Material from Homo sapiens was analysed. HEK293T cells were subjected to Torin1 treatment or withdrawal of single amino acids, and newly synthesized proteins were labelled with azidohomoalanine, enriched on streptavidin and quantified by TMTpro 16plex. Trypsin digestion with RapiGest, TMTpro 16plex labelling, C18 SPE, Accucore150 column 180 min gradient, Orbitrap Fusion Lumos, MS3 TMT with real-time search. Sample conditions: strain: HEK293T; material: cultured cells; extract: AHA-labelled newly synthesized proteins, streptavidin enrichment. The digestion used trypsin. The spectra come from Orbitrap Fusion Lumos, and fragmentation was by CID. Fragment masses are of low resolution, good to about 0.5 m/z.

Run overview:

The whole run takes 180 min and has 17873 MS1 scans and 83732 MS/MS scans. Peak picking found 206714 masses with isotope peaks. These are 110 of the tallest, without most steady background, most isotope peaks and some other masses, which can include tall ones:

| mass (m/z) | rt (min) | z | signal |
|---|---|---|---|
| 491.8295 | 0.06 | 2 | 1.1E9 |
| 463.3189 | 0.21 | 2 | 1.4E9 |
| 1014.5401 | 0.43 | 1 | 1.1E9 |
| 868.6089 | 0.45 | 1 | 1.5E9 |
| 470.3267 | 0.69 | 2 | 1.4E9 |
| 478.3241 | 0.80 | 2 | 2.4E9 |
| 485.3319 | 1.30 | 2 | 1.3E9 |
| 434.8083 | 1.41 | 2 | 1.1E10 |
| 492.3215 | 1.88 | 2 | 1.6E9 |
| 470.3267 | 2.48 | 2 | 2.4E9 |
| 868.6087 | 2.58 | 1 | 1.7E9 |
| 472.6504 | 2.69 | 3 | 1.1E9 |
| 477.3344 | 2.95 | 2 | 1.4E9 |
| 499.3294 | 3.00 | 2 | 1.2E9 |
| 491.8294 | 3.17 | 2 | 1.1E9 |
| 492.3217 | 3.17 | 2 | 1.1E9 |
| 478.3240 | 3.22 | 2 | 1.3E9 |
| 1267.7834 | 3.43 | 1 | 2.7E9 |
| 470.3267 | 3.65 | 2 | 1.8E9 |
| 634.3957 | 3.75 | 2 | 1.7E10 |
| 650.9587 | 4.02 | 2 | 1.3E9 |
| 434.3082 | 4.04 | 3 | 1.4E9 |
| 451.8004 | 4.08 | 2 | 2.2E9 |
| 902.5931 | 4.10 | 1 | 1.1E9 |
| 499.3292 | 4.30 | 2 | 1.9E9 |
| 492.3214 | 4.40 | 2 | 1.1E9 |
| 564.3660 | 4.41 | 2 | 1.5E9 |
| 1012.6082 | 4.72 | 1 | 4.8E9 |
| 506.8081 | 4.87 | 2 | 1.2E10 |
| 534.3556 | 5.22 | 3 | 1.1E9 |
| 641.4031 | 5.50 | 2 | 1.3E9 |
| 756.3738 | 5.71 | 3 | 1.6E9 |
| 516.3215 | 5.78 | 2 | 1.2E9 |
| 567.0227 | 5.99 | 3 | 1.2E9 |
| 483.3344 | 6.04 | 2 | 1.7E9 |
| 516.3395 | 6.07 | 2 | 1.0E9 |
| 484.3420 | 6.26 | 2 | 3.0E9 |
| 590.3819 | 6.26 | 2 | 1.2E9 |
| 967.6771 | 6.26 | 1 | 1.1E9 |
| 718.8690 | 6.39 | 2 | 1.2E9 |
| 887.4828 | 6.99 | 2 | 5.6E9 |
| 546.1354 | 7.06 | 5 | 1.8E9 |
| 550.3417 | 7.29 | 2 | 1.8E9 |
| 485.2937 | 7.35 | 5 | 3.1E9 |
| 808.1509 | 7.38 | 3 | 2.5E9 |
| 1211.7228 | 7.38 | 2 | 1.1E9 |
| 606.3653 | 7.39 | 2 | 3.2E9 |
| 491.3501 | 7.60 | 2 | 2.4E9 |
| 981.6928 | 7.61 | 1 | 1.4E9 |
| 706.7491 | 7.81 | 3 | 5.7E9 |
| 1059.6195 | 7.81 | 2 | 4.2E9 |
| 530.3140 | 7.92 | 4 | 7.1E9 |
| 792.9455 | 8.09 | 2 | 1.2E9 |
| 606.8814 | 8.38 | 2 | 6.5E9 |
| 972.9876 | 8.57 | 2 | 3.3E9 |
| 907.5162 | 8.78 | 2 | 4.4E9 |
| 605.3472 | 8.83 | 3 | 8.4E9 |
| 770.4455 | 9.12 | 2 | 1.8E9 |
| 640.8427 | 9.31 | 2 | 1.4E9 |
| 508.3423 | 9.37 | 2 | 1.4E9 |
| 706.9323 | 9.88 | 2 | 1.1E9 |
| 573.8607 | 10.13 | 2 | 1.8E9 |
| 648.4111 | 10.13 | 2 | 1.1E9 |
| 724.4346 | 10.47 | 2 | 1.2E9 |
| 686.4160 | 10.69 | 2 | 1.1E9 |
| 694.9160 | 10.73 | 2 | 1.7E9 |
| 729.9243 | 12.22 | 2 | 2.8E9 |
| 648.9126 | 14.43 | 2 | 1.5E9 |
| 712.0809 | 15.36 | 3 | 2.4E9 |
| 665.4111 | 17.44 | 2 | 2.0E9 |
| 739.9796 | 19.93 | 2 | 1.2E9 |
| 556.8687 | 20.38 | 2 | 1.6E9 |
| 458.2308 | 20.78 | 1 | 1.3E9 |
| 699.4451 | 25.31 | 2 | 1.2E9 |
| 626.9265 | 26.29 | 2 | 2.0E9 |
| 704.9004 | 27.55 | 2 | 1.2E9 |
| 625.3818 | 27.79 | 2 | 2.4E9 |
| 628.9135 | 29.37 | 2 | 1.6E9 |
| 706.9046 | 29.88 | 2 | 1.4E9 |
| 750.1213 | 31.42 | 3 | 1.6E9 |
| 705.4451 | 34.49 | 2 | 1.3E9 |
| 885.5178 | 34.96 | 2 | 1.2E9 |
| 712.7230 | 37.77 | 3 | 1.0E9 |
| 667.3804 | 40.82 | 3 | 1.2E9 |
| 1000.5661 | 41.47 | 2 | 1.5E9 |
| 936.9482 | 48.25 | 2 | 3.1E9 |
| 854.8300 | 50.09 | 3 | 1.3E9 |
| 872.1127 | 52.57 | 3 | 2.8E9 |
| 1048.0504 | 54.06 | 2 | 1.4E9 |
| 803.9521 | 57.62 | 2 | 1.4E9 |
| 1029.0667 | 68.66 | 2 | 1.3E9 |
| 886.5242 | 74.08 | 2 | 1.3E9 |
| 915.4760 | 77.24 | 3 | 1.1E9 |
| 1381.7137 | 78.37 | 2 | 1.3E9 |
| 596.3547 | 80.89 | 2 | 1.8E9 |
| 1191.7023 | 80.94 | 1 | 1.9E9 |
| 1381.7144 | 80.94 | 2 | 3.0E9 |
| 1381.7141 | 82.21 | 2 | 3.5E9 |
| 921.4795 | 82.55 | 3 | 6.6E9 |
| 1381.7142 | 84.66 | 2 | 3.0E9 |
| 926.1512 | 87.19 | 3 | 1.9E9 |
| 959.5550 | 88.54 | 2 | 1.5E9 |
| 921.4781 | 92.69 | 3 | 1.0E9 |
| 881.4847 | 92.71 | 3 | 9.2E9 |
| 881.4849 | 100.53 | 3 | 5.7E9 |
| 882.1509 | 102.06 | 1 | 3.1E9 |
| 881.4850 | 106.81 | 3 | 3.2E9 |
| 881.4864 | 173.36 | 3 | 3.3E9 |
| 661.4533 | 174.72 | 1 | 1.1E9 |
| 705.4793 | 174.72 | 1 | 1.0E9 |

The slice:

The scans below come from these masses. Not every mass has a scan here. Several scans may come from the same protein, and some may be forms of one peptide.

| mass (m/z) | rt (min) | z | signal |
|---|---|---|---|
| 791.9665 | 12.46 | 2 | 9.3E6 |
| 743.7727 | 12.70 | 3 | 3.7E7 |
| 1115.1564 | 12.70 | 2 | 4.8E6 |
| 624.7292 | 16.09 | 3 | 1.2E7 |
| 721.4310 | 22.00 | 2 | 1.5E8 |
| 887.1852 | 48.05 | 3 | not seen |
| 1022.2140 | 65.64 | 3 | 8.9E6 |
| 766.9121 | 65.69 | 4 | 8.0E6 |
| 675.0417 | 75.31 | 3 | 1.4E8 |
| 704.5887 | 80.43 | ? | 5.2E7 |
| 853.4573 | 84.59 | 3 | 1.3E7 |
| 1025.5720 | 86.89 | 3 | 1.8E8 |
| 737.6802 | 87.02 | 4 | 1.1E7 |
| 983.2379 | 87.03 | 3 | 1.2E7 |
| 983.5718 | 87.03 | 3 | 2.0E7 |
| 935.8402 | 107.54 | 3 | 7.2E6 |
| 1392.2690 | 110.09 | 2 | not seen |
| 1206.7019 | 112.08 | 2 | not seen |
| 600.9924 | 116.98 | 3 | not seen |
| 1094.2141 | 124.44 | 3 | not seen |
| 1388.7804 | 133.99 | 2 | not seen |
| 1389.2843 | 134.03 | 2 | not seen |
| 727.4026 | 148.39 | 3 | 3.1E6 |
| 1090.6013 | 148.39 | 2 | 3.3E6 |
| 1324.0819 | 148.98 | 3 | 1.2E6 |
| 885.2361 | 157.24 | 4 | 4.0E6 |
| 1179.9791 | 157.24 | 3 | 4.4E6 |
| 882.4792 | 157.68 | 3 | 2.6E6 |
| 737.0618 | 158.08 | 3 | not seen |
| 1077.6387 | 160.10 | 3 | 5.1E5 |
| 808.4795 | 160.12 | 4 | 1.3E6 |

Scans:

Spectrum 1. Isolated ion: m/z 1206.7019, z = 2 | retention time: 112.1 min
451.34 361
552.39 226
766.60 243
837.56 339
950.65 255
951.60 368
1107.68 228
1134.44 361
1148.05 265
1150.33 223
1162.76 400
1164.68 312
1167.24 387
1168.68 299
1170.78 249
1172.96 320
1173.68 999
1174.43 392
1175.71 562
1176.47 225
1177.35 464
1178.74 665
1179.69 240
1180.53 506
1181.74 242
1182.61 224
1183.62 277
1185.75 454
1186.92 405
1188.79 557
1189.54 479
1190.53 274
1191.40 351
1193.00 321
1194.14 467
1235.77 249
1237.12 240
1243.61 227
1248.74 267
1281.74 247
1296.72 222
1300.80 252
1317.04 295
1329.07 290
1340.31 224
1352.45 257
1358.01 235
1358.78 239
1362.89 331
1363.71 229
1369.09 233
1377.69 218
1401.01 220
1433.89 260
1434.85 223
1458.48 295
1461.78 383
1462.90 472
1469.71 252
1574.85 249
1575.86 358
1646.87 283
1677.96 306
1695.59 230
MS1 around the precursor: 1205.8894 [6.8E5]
Best hit: [TMTpro]-ISVMGGEQAAN[Deamidated]VLATITK[TMTpro] [good]
Annotated peaks: {"451.34": "y1", "552.39": "y2", "766.60": "y4", "837.56": "y5", "950.65": "y6", "1164.68": "y8", "1235.77": "y9", "1248.74": "b10", "1363.71": "b11", "1434.85": "y11", "1462.90": "b12", "1575.86": "b13", "1646.87": "b14", "1677.96": "y14"}

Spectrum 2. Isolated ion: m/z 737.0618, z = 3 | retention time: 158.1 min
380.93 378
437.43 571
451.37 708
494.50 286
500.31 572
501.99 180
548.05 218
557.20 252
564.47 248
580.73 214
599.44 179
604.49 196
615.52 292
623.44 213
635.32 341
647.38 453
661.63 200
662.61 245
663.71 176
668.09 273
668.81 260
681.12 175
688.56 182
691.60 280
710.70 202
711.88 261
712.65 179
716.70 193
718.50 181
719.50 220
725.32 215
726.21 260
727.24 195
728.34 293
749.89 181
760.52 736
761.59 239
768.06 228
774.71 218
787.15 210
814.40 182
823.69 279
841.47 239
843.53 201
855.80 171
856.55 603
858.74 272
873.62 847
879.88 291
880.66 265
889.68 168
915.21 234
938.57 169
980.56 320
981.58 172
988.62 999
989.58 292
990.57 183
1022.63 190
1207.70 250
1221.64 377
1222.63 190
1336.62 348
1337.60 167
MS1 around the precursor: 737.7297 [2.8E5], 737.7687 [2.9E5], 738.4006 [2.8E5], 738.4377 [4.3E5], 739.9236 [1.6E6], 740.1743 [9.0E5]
Best hit: [TMTpro]-IDNLIDPGSPFLELSQF [firm]
Annotated peaks: {"380.93": "b4++", "437.43": "b5++", "615.52": "b9++", "623.44": "y5", "647.38": "b3", "760.52": "b4", "761.59": "b4 isotope", "856.55": "b5-NH3", "858.74": "b13++", "873.62": "b5", "915.21": "b14++", "980.56": "y8", "981.58": "y8 isotope", "988.62": "b6", "989.58": "b6 isotope", "1022.63": "b16++", "1221.64": "y11", "1222.63": "y11 isotope", "1336.62": "y12", "1337.60": "y12 isotope"}

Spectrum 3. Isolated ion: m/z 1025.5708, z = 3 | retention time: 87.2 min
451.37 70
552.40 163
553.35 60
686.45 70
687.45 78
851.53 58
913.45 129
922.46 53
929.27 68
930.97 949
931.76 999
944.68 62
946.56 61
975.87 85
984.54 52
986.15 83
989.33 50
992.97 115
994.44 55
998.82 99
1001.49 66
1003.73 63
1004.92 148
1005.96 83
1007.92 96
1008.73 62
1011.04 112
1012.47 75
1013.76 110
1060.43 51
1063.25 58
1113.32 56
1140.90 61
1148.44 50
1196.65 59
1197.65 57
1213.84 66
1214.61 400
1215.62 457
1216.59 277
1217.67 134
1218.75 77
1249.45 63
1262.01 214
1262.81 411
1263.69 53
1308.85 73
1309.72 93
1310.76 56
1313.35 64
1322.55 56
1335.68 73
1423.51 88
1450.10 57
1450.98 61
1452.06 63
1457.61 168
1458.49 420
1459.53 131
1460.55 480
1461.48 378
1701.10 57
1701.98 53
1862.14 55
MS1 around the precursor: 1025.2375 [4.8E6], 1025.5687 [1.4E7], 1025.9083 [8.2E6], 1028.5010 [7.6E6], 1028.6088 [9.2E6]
Best hit: [TMTpro]-TATESFASDPILYRPVAVALDTK[TMTpro] with an M+1 precursor [tentative]; alternatively [TMTpro]-TATESFASDPILYR[Deamidated]PVAVALDTK[TMTpro] [speculative]
The 1 Da shift has two readings: isotope or deamidation.
Annotated peaks under the best match: {"451.37": "y1", "552.40": "y2", "553.35": "y2 isotope", "687.45": "y10++", "851.53": "y5", "913.45": "a6", "929.27": "b14++", "930.97": "y14++", "984.54": "a7", "1003.73": "y7-H2O", "1012.47": "b7", "1140.90": "y18++", "1196.65": "b9-H2O", "1214.61": "b9", "1262.01": "b21++"}

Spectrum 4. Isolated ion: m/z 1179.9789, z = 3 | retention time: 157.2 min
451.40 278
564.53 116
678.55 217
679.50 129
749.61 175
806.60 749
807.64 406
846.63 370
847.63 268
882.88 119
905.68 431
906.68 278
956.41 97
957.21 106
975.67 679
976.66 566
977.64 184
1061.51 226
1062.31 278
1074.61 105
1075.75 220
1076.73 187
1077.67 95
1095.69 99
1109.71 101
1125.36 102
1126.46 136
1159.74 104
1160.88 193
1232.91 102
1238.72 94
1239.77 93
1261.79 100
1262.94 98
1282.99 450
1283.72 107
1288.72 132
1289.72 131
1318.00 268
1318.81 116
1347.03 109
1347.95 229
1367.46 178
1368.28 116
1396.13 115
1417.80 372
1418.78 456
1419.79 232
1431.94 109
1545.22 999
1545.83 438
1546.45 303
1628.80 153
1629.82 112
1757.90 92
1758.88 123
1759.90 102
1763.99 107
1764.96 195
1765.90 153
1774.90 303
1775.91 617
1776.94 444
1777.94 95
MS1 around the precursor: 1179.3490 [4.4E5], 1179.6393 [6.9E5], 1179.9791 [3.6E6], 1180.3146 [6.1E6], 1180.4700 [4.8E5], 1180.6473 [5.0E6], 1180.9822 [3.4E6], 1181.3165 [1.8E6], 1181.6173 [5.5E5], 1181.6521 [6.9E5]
Best hit: [TMTpro]-LDVTIEPSEEPLFPADELYGIVGANLK[TMTpro] [firm]
Annotated peaks: {"451.40": "y1", "564.53": "y2", "678.55": "y3", "749.61": "y4", "806.60": "y5", "807.64": "y5 isotope", "846.63": "b5", "882.88": "y14++", "905.68": "y6", "906.68": "y6 isotope", "956.41": "y15++", "975.67": "b6", "1061.51": "y17++", "1075.75": "y8", "1076.73": "y8 isotope", "1159.74": "b8", "1238.72": "y9", "1288.72": "b9", "1289.72": "b9 isotope", "1347.03": "y22++", "1417.80": "b10", "1763.99": "y14", "1774.90": "b13"}

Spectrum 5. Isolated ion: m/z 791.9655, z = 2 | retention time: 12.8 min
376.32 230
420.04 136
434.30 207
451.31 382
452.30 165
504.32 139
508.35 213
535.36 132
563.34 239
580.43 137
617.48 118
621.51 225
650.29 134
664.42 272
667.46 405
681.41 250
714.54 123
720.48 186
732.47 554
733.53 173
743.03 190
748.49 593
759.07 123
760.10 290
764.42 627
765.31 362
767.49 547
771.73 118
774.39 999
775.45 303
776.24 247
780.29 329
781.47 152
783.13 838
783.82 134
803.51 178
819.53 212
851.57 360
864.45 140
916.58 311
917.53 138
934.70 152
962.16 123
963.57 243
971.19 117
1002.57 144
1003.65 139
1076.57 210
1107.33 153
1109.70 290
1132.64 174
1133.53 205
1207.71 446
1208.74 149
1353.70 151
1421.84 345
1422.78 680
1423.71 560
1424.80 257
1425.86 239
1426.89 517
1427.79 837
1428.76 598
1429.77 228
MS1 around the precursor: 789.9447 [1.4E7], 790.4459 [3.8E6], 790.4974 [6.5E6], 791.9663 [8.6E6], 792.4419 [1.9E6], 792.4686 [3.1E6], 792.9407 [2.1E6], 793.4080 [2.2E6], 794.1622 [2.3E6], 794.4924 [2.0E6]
Best hit: [TMTpro]-AQLDAISEK[TMTpro] [firm]
Annotated peaks: {"376.32": "b1", "434.30": "y1-NH3", "451.31": "y1", "504.32": "b2", "563.34": "y2-NH3", "580.43": "y2", "617.48": "b3", "667.46": "y3", "714.54": "b4-H2O", "732.47": "b4", "733.53": "b4 isotope", "783.13": "precursor-H2O++", "803.51": "b5", "851.57": "y5", "916.58": "b6", "917.53": "b6 isotope", "1132.64": "b8", "1207.71": "y8", "1208.74": "y8 isotope"}

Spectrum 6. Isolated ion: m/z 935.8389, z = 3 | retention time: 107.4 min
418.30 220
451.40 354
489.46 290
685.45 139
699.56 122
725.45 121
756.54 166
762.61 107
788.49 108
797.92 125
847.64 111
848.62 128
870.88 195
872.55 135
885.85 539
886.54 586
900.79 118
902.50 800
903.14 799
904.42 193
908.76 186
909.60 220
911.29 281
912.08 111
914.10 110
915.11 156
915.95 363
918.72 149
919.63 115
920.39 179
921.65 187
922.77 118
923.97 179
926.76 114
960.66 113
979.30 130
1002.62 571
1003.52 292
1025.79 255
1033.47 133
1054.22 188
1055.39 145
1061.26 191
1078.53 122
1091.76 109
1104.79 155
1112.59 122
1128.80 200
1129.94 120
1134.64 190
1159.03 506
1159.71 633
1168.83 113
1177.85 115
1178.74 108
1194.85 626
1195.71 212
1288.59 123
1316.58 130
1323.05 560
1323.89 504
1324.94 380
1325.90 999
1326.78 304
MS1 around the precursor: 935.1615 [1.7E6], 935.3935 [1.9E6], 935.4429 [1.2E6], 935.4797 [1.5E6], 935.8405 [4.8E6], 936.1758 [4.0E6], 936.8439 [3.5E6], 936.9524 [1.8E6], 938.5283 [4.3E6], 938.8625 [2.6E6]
Best hit: [TMTpro]-LAPITSDPTEATAVGAVEASFK[TMTpro] + a sodium ion in place of a proton (+21.982 Da) (site open) [good]
Annotated peaks: {"418.30": "b1", "451.40": "y1", "489.46": "b2", "685.45": "y3", "699.56": "b4", "756.54": "y4", "762.61": "b12++", "797.92": "b13++", "847.64": "b14++", "885.85": "y5", "902.50": "y15++", "1002.62": "b7", "1025.79": "b18++", "1054.22": "y18++", "1061.26": "b19++", "1104.79": "b20++", "1112.59": "y8", "1159.03": "y20++", "1194.85": "y21++"}

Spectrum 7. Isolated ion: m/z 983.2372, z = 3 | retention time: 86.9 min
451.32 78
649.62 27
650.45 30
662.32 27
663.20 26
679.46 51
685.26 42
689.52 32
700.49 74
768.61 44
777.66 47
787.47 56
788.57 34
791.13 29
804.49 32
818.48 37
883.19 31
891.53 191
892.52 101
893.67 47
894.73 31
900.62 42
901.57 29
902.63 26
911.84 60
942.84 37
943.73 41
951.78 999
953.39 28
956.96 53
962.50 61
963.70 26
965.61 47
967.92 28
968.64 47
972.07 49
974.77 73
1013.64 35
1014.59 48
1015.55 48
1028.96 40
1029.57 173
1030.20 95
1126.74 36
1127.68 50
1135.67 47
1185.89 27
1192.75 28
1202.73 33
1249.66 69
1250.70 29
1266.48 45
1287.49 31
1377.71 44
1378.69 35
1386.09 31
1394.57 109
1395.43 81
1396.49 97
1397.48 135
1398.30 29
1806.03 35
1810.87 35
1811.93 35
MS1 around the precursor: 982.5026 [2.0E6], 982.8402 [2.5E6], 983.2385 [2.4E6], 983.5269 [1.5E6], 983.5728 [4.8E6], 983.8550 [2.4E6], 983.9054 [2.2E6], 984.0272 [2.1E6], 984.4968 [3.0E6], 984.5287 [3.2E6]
Best hit: [TMTpro]-ATFYLLIGNANAAK[TMTpro]PDLDK[TMTpro] [firm]
Annotated peaks: {"451.32": "y1", "679.46": "y3", "787.47": "b4", "788.57": "b4 isotope", "883.19": "y11++", "891.53": "y5", "892.52": "y5 isotope", "900.62": "b5", "901.57": "b5 isotope", "1013.64": "b6", "1029.57": "b14++", "1126.74": "b7"}

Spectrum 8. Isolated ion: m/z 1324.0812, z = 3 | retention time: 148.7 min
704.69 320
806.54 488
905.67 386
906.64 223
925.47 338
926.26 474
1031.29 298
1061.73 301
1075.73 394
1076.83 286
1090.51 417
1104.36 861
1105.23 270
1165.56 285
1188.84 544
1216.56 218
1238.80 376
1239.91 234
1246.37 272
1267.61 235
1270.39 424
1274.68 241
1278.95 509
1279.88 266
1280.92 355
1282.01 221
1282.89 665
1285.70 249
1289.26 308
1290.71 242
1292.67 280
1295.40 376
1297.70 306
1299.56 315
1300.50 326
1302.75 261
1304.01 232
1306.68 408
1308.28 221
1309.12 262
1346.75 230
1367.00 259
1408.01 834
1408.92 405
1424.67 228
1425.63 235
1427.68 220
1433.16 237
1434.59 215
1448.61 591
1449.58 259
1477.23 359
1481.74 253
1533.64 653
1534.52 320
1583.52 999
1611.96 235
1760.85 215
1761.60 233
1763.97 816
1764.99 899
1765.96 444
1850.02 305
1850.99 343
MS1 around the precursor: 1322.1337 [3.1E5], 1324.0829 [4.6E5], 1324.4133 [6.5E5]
Compared with scan 4, this peptide measures about 432.31 Da heavier. Recurring here: scan 4's y5, y6, y8, y9, y14 and y22++. Moved by the same mass: scan 4's b5 to 1278.95 (b6 here), b6 to 1408.01 (b7 here), b10 to 1850.02 (b11 here).
Best hit: [TMTpro]-K[TMTpro]LDVTIEPSEEPLFPADELYGIVGANLK[TMTpro] [good]
Annotated peaks: {"704.69": "b7++", "806.54": "y5", "905.67": "y6", "906.64": "y6 isotope", "1075.73": "y8", "1076.83": "y8 isotope", "1104.36": "b14++", "1238.80": "y9", "1239.91": "y9 isotope", "1278.95": "b6", "1279.88": "b6 isotope", "1346.75": "y22++", "1367.00": "b19++", "1408.01": "b7", "1408.92": "b7 isotope", "1448.61": "b20++", "1477.23": "b21++", "1533.64": "b22++", "1760.85": "b27++", "1763.97": "y14", "1764.99": "y14 isotope", "1850.02": "b11", "1850.99": "b11 isotope"}

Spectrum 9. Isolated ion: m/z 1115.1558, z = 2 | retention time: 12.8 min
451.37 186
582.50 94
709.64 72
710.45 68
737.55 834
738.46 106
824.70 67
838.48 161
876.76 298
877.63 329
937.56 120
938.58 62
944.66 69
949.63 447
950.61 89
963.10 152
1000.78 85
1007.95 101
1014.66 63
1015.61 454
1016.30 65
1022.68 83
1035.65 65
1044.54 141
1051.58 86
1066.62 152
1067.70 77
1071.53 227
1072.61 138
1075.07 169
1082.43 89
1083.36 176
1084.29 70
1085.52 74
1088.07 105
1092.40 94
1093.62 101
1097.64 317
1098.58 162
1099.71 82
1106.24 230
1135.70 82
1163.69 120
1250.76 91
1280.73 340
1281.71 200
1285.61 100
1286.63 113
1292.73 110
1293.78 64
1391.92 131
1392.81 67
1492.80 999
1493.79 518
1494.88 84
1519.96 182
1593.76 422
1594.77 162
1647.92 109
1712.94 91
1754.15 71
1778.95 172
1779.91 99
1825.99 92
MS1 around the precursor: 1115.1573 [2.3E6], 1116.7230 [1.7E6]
Best hit: [TMTpro]-K[TMTpro]PDTIEVQQMK[TMTpro] [firm]
Annotated peaks: {"451.37": "y1", "582.50": "y2 or b5++", "709.64": "a1", "710.45": "y3", "737.55": "b1", "738.46": "b1 isotope", "824.70": "b9++", "838.48": "y4", "937.56": "y5", "938.58": "y5 isotope", "949.63": "b3", "950.61": "b3 isotope", "1022.68": "a4", "1066.62": "y6", "1067.70": "y6 isotope", "1106.24": "precursor-H2O++", "1163.69": "b5", "1280.73": "y8", "1281.71": "y8 isotope", "1292.73": "b6", "1293.78": "b6 isotope", "1391.92": "b7", "1392.81": "b7 isotope", "1492.80": "y10", "1493.79": "y10 isotope", "1519.96": "b8", "1647.92": "b9", "1778.95": "b10", "1779.91": "b10 isotope"}

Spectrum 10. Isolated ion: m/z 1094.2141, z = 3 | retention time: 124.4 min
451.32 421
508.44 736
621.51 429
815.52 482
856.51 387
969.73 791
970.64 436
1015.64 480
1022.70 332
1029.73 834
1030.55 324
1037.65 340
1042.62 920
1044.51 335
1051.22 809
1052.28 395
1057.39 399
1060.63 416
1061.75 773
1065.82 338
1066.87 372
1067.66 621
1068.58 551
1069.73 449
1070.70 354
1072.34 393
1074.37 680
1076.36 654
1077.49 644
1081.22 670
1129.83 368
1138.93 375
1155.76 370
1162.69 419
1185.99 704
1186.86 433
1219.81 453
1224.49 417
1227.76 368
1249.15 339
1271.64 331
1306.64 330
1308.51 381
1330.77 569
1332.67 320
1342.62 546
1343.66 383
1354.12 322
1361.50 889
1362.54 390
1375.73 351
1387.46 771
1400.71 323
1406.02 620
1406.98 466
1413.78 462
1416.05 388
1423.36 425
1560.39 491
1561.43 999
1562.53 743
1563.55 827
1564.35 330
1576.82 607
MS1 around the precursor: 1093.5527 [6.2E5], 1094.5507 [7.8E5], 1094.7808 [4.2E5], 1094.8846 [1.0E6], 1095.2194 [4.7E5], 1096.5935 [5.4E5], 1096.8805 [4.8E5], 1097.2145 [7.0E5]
Best hit: [TMTpro]-MSFGEIEEDAYQEDLGFSLGHLGK[TMTpro] [firm]
Annotated peaks: {"451.32": "y1", "508.44": "y2", "621.51": "y3", "815.52": "y5", "856.51": "b5", "1015.64": "y7", "1162.69": "y8", "1219.81": "y9", "1306.64": "y21++", "1330.77": "b21++", "1332.67": "y10", "1342.62": "b9", "1343.66": "b9 isotope", "1387.46": "b22++", "1413.78": "b10", "1416.05": "b23++", "1423.36": "y23++", "1576.82": "y12 or b11"}

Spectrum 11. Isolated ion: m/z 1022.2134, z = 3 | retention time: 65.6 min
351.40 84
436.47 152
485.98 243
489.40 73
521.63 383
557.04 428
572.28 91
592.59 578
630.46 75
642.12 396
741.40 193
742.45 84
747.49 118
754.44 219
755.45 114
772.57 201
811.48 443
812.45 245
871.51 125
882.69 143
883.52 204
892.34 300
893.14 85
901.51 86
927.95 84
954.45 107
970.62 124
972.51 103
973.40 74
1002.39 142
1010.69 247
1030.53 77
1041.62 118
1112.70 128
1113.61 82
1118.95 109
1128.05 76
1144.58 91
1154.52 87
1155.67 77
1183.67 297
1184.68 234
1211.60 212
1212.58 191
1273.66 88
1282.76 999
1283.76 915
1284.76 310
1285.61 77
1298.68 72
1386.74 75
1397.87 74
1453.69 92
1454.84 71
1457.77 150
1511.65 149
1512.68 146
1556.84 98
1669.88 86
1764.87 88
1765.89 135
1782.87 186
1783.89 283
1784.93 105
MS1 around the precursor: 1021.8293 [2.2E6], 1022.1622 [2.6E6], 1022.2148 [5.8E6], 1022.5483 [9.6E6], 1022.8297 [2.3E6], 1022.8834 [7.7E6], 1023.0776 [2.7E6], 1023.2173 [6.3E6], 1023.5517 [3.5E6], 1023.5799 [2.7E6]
Best hit: [TMTpro]-PVEAAVVAAAVPSSGSGVGGGGTAGPGTGGLPR [good]
Annotated peaks: {"351.40": "b4++", "436.47": "b6++", "485.98": "b7++", "521.63": "b8++", "557.04": "b9++", "592.59": "b10++", "630.46": "b3", "642.12": "b11++", "747.49": "y19-H2O++", "754.44": "y8", "755.45": "y8 isotope", "772.57": "b5", "811.48": "y9", "812.45": "y9 isotope", "871.51": "b6", "892.34": "y22++", "927.95": "b18++", "970.62": "b7", "1041.62": "b8", "1112.70": "b9", "1113.61": "b9 isotope", "1128.05": "b24++", "1154.52": "y14", "1183.67": "b10", "1184.68": "b10 isotope", "1211.60": "y15", "1212.58": "y15 isotope", "1273.66": "y31-H2O++", "1282.76": "b11 or y31++", "1511.65": "y19", "1512.68": "y19 isotope", "1764.87": "y22-H2O", "1782.87": "y22"}

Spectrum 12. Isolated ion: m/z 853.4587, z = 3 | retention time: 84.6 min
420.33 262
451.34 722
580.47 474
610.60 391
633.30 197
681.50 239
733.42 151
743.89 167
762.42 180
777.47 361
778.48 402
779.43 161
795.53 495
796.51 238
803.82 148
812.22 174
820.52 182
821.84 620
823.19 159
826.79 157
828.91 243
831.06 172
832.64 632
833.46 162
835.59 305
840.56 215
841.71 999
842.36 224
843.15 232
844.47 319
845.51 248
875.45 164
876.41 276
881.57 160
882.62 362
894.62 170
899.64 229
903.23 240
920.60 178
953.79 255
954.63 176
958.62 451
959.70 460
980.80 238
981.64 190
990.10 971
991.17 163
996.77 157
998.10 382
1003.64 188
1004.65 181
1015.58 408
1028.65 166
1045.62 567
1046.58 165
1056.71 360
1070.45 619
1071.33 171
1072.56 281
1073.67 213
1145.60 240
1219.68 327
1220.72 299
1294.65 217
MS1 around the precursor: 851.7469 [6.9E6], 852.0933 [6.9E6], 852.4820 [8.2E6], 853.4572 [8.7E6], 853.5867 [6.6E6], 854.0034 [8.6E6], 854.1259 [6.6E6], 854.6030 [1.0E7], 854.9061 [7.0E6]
Best hit: [TMTpro]-VNVDIINFGEEEVNTEK[TMTpro] with an M+1 precursor [speculative]; alternatively [TMTpro]-VNVDIIN[Deamidated]FGEEEVNTEK[TMTpro] [speculative]; alternatively [TMTpro]-VN[Deamidated]VDIINFGEEEVNTEK[TMTpro] [speculative]
Annotated peaks under the best match: {"451.34": "y1", "580.47": "y2", "610.60": "b8++", "681.50": "y3", "795.53": "y4", "796.51": "y4 isotope", "832.64": "b12++", "894.62": "y5", "958.62": "b6", "1072.56": "b7", "1073.67": "b7 isotope", "1219.68": "b8", "1220.72": "b8 isotope"}

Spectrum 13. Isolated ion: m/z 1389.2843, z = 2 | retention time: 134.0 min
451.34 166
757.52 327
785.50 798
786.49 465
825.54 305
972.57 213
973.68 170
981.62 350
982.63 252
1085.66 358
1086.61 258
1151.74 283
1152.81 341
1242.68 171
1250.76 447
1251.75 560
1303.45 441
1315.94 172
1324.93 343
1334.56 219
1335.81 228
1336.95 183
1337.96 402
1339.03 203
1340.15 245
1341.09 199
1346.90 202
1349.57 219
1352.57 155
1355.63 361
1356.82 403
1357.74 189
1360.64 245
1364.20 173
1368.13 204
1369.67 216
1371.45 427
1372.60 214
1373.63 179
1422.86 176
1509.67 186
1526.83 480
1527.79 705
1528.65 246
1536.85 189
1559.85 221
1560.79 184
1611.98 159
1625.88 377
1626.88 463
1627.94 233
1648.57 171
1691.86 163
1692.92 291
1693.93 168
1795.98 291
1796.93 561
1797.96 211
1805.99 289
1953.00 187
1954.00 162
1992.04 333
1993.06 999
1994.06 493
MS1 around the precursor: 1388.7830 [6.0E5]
Best hit: [TMTpro]-IFGYPVGIVGN[Deamidated]NGVLFSESAK[TMTpro] [fair]; alternatively [TMTpro]-IFGYPVGIVGNN[Deamidated]GVLFSESAK[TMTpro] [speculative]
Annotated peaks under the best match: {"451.34": "y1", "757.52": "a4", "785.50": "b4", "786.49": "b4 isotope", "825.54": "y5", "972.57": "y6", "981.62": "b6", "982.63": "b6 isotope", "1085.66": "y7", "1086.61": "y7 isotope", "1151.74": "b8", "1250.76": "b9", "1355.63": "y10", "1422.86": "b11", "1527.79": "y12", "1528.65": "y12 isotope", "1536.85": "b12", "1626.88": "y13", "1627.94": "y13 isotope", "1692.92": "b14", "1693.93": "b14 isotope", "1796.93": "y15", "1797.96": "y15 isotope", "1805.99": "b15", "1953.00": "b16", "1954.00": "b16 isotope", "1993.06": "y17", "1994.06": "y17 isotope"}

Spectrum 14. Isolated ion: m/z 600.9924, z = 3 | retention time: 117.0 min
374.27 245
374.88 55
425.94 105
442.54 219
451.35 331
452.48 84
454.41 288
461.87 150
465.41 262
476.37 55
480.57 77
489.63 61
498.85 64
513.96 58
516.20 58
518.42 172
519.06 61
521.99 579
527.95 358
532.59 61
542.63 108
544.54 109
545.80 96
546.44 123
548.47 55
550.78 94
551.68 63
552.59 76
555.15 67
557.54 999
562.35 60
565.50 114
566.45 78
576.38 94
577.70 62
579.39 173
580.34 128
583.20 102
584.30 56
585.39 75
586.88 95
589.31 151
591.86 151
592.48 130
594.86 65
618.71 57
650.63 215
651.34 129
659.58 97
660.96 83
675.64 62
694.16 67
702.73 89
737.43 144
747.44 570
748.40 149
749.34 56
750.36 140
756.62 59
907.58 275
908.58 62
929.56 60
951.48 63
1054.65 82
Best hit: [TMTpro]-FDGLLGFPGGFVDR [firm]
Annotated peaks: {"374.27": "y7++", "476.37": "y9++", "527.95": "b7++", "576.38": "b8++ or y5-NH3", "589.31": "y11++", "675.64": "y13++", "737.43": "b4", "747.44": "y7", "748.40": "y7 isotope", "756.62": "b12++", "907.58": "b6", "908.58": "b6 isotope", "951.48": "y9", "1054.65": "b7"}

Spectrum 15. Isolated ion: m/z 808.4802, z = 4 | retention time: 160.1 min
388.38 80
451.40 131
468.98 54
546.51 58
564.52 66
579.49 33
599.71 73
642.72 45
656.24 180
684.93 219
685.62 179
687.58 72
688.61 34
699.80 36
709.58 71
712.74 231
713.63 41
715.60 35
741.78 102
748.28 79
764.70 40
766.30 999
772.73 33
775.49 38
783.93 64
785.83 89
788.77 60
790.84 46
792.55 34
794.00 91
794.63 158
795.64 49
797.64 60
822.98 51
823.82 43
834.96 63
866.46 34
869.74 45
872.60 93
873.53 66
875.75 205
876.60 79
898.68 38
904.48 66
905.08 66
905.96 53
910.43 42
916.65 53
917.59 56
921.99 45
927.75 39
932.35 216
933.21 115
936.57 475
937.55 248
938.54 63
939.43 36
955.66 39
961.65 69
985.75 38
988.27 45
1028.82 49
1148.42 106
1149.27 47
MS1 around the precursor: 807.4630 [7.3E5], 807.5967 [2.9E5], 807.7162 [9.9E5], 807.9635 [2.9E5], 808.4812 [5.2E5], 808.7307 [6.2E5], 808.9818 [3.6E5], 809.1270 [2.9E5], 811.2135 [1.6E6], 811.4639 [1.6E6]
Best hit: [TMTpro]-GVLLPGALDGIIYYLK[TMTpro]PDWSK[TMTpro] [good]
Annotated peaks: {"451.40": "y1", "546.51": "a3", "656.24": "b11++", "684.93": "y6++", "687.58": "b4", "688.61": "b4 isotope", "712.74": "b12++", "741.78": "y7++", "794.00": "b13++", "875.75": "b14++", "932.35": "b15++", "936.57": "y5", "937.55": "y5 isotope", "1148.42": "b16++"}

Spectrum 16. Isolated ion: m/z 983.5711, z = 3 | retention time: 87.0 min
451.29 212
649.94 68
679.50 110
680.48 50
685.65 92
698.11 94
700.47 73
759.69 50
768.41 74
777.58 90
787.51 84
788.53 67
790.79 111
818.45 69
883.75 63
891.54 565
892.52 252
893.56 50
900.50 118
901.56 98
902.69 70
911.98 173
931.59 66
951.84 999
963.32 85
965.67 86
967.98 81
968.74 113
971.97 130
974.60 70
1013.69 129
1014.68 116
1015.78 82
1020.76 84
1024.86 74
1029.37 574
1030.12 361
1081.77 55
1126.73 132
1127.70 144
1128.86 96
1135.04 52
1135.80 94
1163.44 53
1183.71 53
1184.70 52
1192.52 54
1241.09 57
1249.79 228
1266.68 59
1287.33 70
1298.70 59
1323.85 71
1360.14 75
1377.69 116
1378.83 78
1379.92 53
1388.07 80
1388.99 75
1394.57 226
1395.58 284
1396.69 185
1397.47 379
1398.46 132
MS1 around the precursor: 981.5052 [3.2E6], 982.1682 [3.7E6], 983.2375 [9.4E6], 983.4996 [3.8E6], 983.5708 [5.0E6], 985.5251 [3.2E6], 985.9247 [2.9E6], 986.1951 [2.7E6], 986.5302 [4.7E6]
Relative to scan 7, this peptide measures about 1.00 Da heavier. The peaks in common include scan 7's b4, b5, b6, b7, b14++, y1, y3 and y5.
Best hit: [TMTpro]-ATFYLLIGN[Deamidated]ANAAK[TMTpro]PDLDK[TMTpro] [good]; alternatively [TMTpro]-ATFYLLIGNAN[Deamidated]AAK[TMTpro]PDLDK[TMTpro] [speculative]
The fragments leave the site open.
Annotated peaks under the best match: {"451.29": "y1", "649.94": "b9++", "679.50": "y3", "680.48": "y3 isotope", "685.65": "b10++", "698.11": "y7++", "787.51": "b4", "790.79": "y9++", "883.75": "y11++", "891.54": "y5", "892.52": "y5 isotope", "900.50": "b5", "911.98": "y12++", "968.74": "y13++", "1013.69": "b6", "1020.76": "b14-H2O++", "1029.37": "b14++", "1081.77": "y15++", "1126.73": "b7", "1135.80": "b16++", "1163.44": "y16++", "1183.71": "b8", "1249.79": "b18++", "1287.33": "y18++", "1298.70": "b9", "1323.85": "y6"}

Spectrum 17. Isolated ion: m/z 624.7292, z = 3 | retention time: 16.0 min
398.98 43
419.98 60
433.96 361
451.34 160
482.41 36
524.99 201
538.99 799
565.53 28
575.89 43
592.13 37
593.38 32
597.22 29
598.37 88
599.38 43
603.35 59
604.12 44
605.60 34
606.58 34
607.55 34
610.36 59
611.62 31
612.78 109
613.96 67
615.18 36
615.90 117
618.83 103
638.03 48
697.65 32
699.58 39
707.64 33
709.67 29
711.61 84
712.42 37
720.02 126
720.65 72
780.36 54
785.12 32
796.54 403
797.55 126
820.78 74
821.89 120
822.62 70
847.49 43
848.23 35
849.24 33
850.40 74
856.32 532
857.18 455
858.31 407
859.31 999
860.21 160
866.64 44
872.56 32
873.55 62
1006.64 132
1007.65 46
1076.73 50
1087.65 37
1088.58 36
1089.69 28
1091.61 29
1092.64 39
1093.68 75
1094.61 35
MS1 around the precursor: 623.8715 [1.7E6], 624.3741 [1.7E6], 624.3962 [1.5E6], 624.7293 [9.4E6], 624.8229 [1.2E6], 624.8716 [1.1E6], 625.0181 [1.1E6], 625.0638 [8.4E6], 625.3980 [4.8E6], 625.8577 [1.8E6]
Best hit: [TMTpro]-EK[TMTpro]PLPTFK[TMTpro] [firm]
Annotated peaks: {"433.96": "b2++", "451.34": "y1", "538.99": "b4++", "598.37": "y2", "599.38": "y2 isotope", "618.83": "precursor-H2O+++", "638.03": "b6++", "699.58": "y3", "711.61": "b7++", "720.02": "y7++", "796.54": "y4", "797.55": "y4 isotope", "866.64": "b2", "1006.64": "y6", "1007.65": "y6 isotope", "1076.73": "b4"}

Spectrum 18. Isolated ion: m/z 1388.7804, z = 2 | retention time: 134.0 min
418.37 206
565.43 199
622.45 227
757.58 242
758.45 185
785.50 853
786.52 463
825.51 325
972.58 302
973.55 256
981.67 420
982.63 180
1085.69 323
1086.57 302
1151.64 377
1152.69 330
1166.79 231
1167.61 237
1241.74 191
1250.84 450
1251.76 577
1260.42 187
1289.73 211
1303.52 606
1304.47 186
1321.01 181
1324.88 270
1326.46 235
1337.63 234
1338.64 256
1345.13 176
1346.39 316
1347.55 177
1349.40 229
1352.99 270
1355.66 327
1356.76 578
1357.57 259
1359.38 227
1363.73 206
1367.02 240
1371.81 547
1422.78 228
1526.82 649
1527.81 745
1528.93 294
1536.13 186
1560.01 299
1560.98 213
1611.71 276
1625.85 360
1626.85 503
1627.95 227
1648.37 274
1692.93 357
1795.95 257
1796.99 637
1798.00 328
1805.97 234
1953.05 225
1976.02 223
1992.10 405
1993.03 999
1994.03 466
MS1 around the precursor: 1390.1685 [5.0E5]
Best hit: [TMTpro]-IFGYPVGIVGNNGVLFSESAK[TMTpro] [firm]
Annotated peaks: {"418.37": "b1", "565.43": "b2", "622.45": "b3", "757.58": "a4", "785.50": "b4", "786.52": "b4 isotope", "825.51": "y5", "972.58": "y6", "981.67": "b6", "982.63": "b6 isotope", "1085.69": "y7", "1151.64": "b8", "1152.69": "b8 isotope", "1166.79": "y8-H2O", "1167.61": "y8-NH3", "1241.74": "y9", "1250.84": "b9", "1289.73": "b10-H2O", "1355.66": "y10", "1526.82": "y12", "1527.81": "y12 isotope", "1625.85": "y13", "1795.95": "y15", "1992.10": "y17"}

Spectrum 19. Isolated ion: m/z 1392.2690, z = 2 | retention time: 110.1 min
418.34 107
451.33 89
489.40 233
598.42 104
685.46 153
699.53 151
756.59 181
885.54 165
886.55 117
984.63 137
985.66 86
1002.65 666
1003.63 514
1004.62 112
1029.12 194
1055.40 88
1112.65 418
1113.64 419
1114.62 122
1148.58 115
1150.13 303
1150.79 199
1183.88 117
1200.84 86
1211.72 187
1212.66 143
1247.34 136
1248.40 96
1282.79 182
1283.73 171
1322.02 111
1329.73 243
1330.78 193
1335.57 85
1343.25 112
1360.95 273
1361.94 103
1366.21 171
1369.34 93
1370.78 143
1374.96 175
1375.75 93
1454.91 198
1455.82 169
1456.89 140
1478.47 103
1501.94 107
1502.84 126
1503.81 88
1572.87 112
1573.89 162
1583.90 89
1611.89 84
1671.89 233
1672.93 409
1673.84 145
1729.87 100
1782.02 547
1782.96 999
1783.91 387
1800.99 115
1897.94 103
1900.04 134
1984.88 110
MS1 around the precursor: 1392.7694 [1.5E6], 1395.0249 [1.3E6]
Compared with scan 6, the neutral mass is about 21.97 Da lighter. The peaks in common include that scan's b2, b4, b7, y1, y3, y4, y5 and y8. Moved by the same mass, divided by the ion's charge: that scan's y21++ to 1183.88.
Best hit: [TMTpro]-LAPITSDPTEATAVGAVEASFK[TMTpro] [firm]
Annotated peaks: {"418.34": "b1", "451.33": "y1", "489.40": "b2", "598.42": "y2", "685.46": "y3", "699.53": "b4", "756.59": "y4", "885.54": "y5", "886.55": "y5 isotope", "984.63": "y6 or b7-H2O", "1002.65": "b7", "1003.63": "b7 isotope", "1112.65": "y8", "1183.88": "y21++", "1200.84": "b9", "1211.72": "y9", "1212.66": "y9 isotope", "1282.79": "y10", "1283.73": "y10 isotope", "1329.73": "b10", "1330.78": "b10 isotope", "1454.91": "y12", "1455.82": "y12 isotope", "1501.94": "b12", "1572.87": "b13", "1583.90": "y13", "1671.89": "b14", "1782.02": "y15"}

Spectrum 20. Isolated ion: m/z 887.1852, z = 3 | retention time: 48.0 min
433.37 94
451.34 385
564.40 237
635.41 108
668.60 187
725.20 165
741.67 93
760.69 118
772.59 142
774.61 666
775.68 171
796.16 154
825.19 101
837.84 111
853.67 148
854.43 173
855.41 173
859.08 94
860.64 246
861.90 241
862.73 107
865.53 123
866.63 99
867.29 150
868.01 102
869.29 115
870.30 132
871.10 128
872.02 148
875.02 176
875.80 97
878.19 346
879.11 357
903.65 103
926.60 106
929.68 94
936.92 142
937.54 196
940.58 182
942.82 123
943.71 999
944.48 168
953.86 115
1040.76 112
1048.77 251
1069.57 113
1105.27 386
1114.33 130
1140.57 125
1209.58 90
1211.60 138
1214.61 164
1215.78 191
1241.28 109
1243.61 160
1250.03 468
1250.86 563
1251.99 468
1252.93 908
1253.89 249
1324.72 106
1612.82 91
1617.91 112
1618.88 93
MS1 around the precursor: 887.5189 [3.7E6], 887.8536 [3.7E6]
Best hit: [TMTpro]-QFSSADEAALK[TMTpro]EPIIK[TMTpro] [firm]
Annotated peaks: {"433.37": "b1 or y1-H2O", "451.34": "y1", "564.40": "y2", "668.60": "y6++", "725.20": "y7++", "760.69": "y8++", "774.61": "y4", "775.68": "y4 isotope", "796.16": "y9++", "860.64": "y10++", "879.11": "b11++", "903.65": "y5", "940.58": "b6", "943.71": "b12++", "953.86": "y12++", "1040.76": "y14++", "1048.77": "b14++", "1069.57": "b7", "1105.27": "b15++", "1114.33": "y15++", "1140.57": "b8", "1211.60": "b9", "1324.72": "b10"}

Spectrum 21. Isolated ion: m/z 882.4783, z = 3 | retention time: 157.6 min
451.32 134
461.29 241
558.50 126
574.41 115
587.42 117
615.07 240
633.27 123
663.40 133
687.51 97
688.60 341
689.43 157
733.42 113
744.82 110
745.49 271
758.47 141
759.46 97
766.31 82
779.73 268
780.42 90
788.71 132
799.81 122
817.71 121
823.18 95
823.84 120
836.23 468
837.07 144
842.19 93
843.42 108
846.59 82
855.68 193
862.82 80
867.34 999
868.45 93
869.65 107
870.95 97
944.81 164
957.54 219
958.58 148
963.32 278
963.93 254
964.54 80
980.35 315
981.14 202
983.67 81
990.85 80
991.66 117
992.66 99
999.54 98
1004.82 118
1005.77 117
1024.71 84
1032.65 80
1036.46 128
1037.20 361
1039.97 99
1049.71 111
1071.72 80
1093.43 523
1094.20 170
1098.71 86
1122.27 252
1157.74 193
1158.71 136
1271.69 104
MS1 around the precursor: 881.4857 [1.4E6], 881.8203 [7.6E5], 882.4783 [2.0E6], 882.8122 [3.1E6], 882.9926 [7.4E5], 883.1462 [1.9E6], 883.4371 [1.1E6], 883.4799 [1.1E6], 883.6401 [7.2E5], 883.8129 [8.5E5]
Best hit: [TMTpro]-DGADIHSDLFISIAQALLGGTAR [firm]
Annotated peaks: {"461.29": "y5", "558.50": "b8++", "574.41": "y6", "615.07": "b9++", "663.40": "b4", "687.51": "y7", "688.60": "b10++", "744.82": "b11++", "758.47": "y8", "766.31": "y15++", "788.71": "b12++", "823.84": "y16++", "836.23": "b13-H2O++", "867.34": "y17++", "944.81": "b15++", "957.54": "y10", "958.58": "y10 isotope", "980.35": "b16++", "1049.71": "y20++", "1093.43": "b18++", "1157.74": "y12", "1158.71": "y12 isotope"}

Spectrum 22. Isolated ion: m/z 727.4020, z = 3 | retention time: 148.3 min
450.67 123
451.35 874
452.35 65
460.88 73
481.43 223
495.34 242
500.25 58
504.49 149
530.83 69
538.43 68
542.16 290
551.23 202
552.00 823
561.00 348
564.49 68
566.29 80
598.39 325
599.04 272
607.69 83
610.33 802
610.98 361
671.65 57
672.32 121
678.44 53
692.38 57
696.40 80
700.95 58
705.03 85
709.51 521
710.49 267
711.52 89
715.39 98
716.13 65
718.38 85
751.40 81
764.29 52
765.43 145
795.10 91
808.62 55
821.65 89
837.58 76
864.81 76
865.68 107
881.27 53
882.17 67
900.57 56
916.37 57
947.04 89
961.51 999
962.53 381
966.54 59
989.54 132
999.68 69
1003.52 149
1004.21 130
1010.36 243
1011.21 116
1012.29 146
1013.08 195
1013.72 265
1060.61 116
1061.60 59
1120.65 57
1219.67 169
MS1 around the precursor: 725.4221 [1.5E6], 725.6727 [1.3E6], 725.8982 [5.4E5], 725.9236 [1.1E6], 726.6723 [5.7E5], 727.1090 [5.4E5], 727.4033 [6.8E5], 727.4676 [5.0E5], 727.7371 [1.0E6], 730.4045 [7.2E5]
Best hit: [TMTpro]-FPELESLVPNALDYIR [good]
Annotated peaks: {"451.35": "y3", "481.43": "y8++", "530.83": "y9++", "561.00": "b7++", "566.29": "y4", "610.33": "b8++", "678.44": "b3", "716.13": "b10++", "751.40": "b11++", "865.68": "b13++", "947.04": "b14++", "961.51": "y8", "962.53": "y8 isotope", "989.54": "b6-H2O", "1003.52": "b15++", "1060.61": "y9", "1061.60": "y9 isotope", "1120.65": "b7", "1219.67": "b8"}

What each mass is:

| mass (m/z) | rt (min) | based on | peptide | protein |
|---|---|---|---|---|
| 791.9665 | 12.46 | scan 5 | [TMTpro]-AQLDAISEK[TMTpro] | EARS2 |
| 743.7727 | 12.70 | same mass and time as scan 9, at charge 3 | [TMTpro]-K[TMTpro]PDTIEVQQMK[TMTpro] | MSN (or a close relative) |
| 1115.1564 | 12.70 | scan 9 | [TMTpro]-K[TMTpro]PDTIEVQQMK[TMTpro] | MSN (or a close relative) |
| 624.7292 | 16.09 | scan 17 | [TMTpro]-EK[TMTpro]PLPTFK[TMTpro] | PIPSL (or a close relative) |
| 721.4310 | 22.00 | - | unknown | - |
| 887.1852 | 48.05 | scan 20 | [TMTpro]-QFSSADEAALK[TMTpro]EPIIK[TMTpro] | MCCC2 |
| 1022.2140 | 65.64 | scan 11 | [TMTpro]-PVEAAVVAAAVPSSGSGVGGGGTAGPGTGGLPR | TOMM70 |
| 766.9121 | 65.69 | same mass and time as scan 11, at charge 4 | [TMTpro]-PVEAAVVAAAVPSSGSGVGGGGTAGPGTGGLPR | TOMM70 |
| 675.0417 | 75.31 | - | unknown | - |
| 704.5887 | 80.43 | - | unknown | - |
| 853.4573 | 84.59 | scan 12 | [TMTpro]-VNVDIINFGEEEVNTEK[TMTpro] with an M+1 precursor (only a guess) | PIPSL (or a close relative), if the peptide is right |
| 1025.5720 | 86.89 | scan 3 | [TMTpro]-TATESFASDPILYRPVAVALDTK[TMTpro] with an M+1 precursor (only a guess) | PKM, if the peptide is right |
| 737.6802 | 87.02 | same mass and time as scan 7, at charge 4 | [TMTpro]-ATFYLLIGNANAAK[TMTpro]PDLDK[TMTpro] | TOMM70 |
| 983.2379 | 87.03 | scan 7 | [TMTpro]-ATFYLLIGNANAAK[TMTpro]PDLDK[TMTpro] | TOMM70 |
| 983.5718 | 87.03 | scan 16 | [TMTpro]-ATFYLLIGN[Deamidated]ANAAK[TMTpro]PDLDK[TMTpro] (site uncertain) | TOMM70 |
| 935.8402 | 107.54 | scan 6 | [TMTpro]-LAPITSDPTEATAVGAVEASFK[TMTpro] + a sodium ion in place of a proton (+21.982 Da) (site open) | PKM |
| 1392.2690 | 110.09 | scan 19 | [TMTpro]-LAPITSDPTEATAVGAVEASFK[TMTpro] | PKM |
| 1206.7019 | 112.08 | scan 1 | [TMTpro]-ISVMGGEQAAN[Deamidated]VLATITK[TMTpro] | MCCC2 |
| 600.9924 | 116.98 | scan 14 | [TMTpro]-FDGLLGFPGGFVDR | NUDT16L1 |
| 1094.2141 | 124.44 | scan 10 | [TMTpro]-MSFGEIEEDAYQEDLGFSLGHLGK[TMTpro] | PRPF31 |
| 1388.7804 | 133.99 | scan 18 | [TMTpro]-IFGYPVGIVGNNGVLFSESAK[TMTpro] | MCCC2 |
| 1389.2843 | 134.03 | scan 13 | [TMTpro]-IFGYPVGIVGN[Deamidated]NGVLFSESAK[TMTpro] (uncertain) | MCCC2 |
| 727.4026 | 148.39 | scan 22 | [TMTpro]-FPELESLVPNALDYIR | PRPF31 |
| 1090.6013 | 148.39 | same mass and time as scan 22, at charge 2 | [TMTpro]-FPELESLVPNALDYIR | PRPF31 |
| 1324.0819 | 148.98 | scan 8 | [TMTpro]-K[TMTpro]LDVTIEPSEEPLFPADELYGIVGANLK[TMTpro] | MCCC2 |
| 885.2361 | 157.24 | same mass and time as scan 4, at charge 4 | [TMTpro]-LDVTIEPSEEPLFPADELYGIVGANLK[TMTpro] | MCCC2 |
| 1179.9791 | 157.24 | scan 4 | [TMTpro]-LDVTIEPSEEPLFPADELYGIVGANLK[TMTpro] | MCCC2 |
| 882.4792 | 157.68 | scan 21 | [TMTpro]-DGADIHSDLFISIAQALLGGTAR | DNAJA3 |
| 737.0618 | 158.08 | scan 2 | [TMTpro]-IDNLIDPGSPFLELSQF | MCCC2 |
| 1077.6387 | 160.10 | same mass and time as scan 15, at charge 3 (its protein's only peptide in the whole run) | [TMTpro]-GVLLPGALDGIIYYLK[TMTpro]PDWSK[TMTpro] | SLC6A8 (rests on one peptide) |
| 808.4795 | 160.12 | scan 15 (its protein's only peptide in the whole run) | [TMTpro]-GVLLPGALDGIIYYLK[TMTpro]PDWSK[TMTpro] | SLC6A8 (rests on one peptide) |

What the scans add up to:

- Scans 1, 2, 4, 8, 13, 18 and 20: 6 peptides of Methylcrotonoyl-CoA carboxylase beta chain, mitochondrial (MCCC2, Q9HCC0). These scans cover residues 87-103, 299-326, 362-382, 470-487 and 496-511 of its 563 residues.
- Scans 7, 11 and 16: 2 peptides of Mitochondrial import receptor subunit TOM70 (TOMM70, O94826). These scans cover residues 6-38 and 336-354 of its 608 residues.
- Scans 10 and 22: 2 peptides of U4/U6 small nuclear ribonucleoprotein Prp31 (PRPF31, Q8WWY3). These scans cover residues 122-137 and 378-401 of its 499 residues.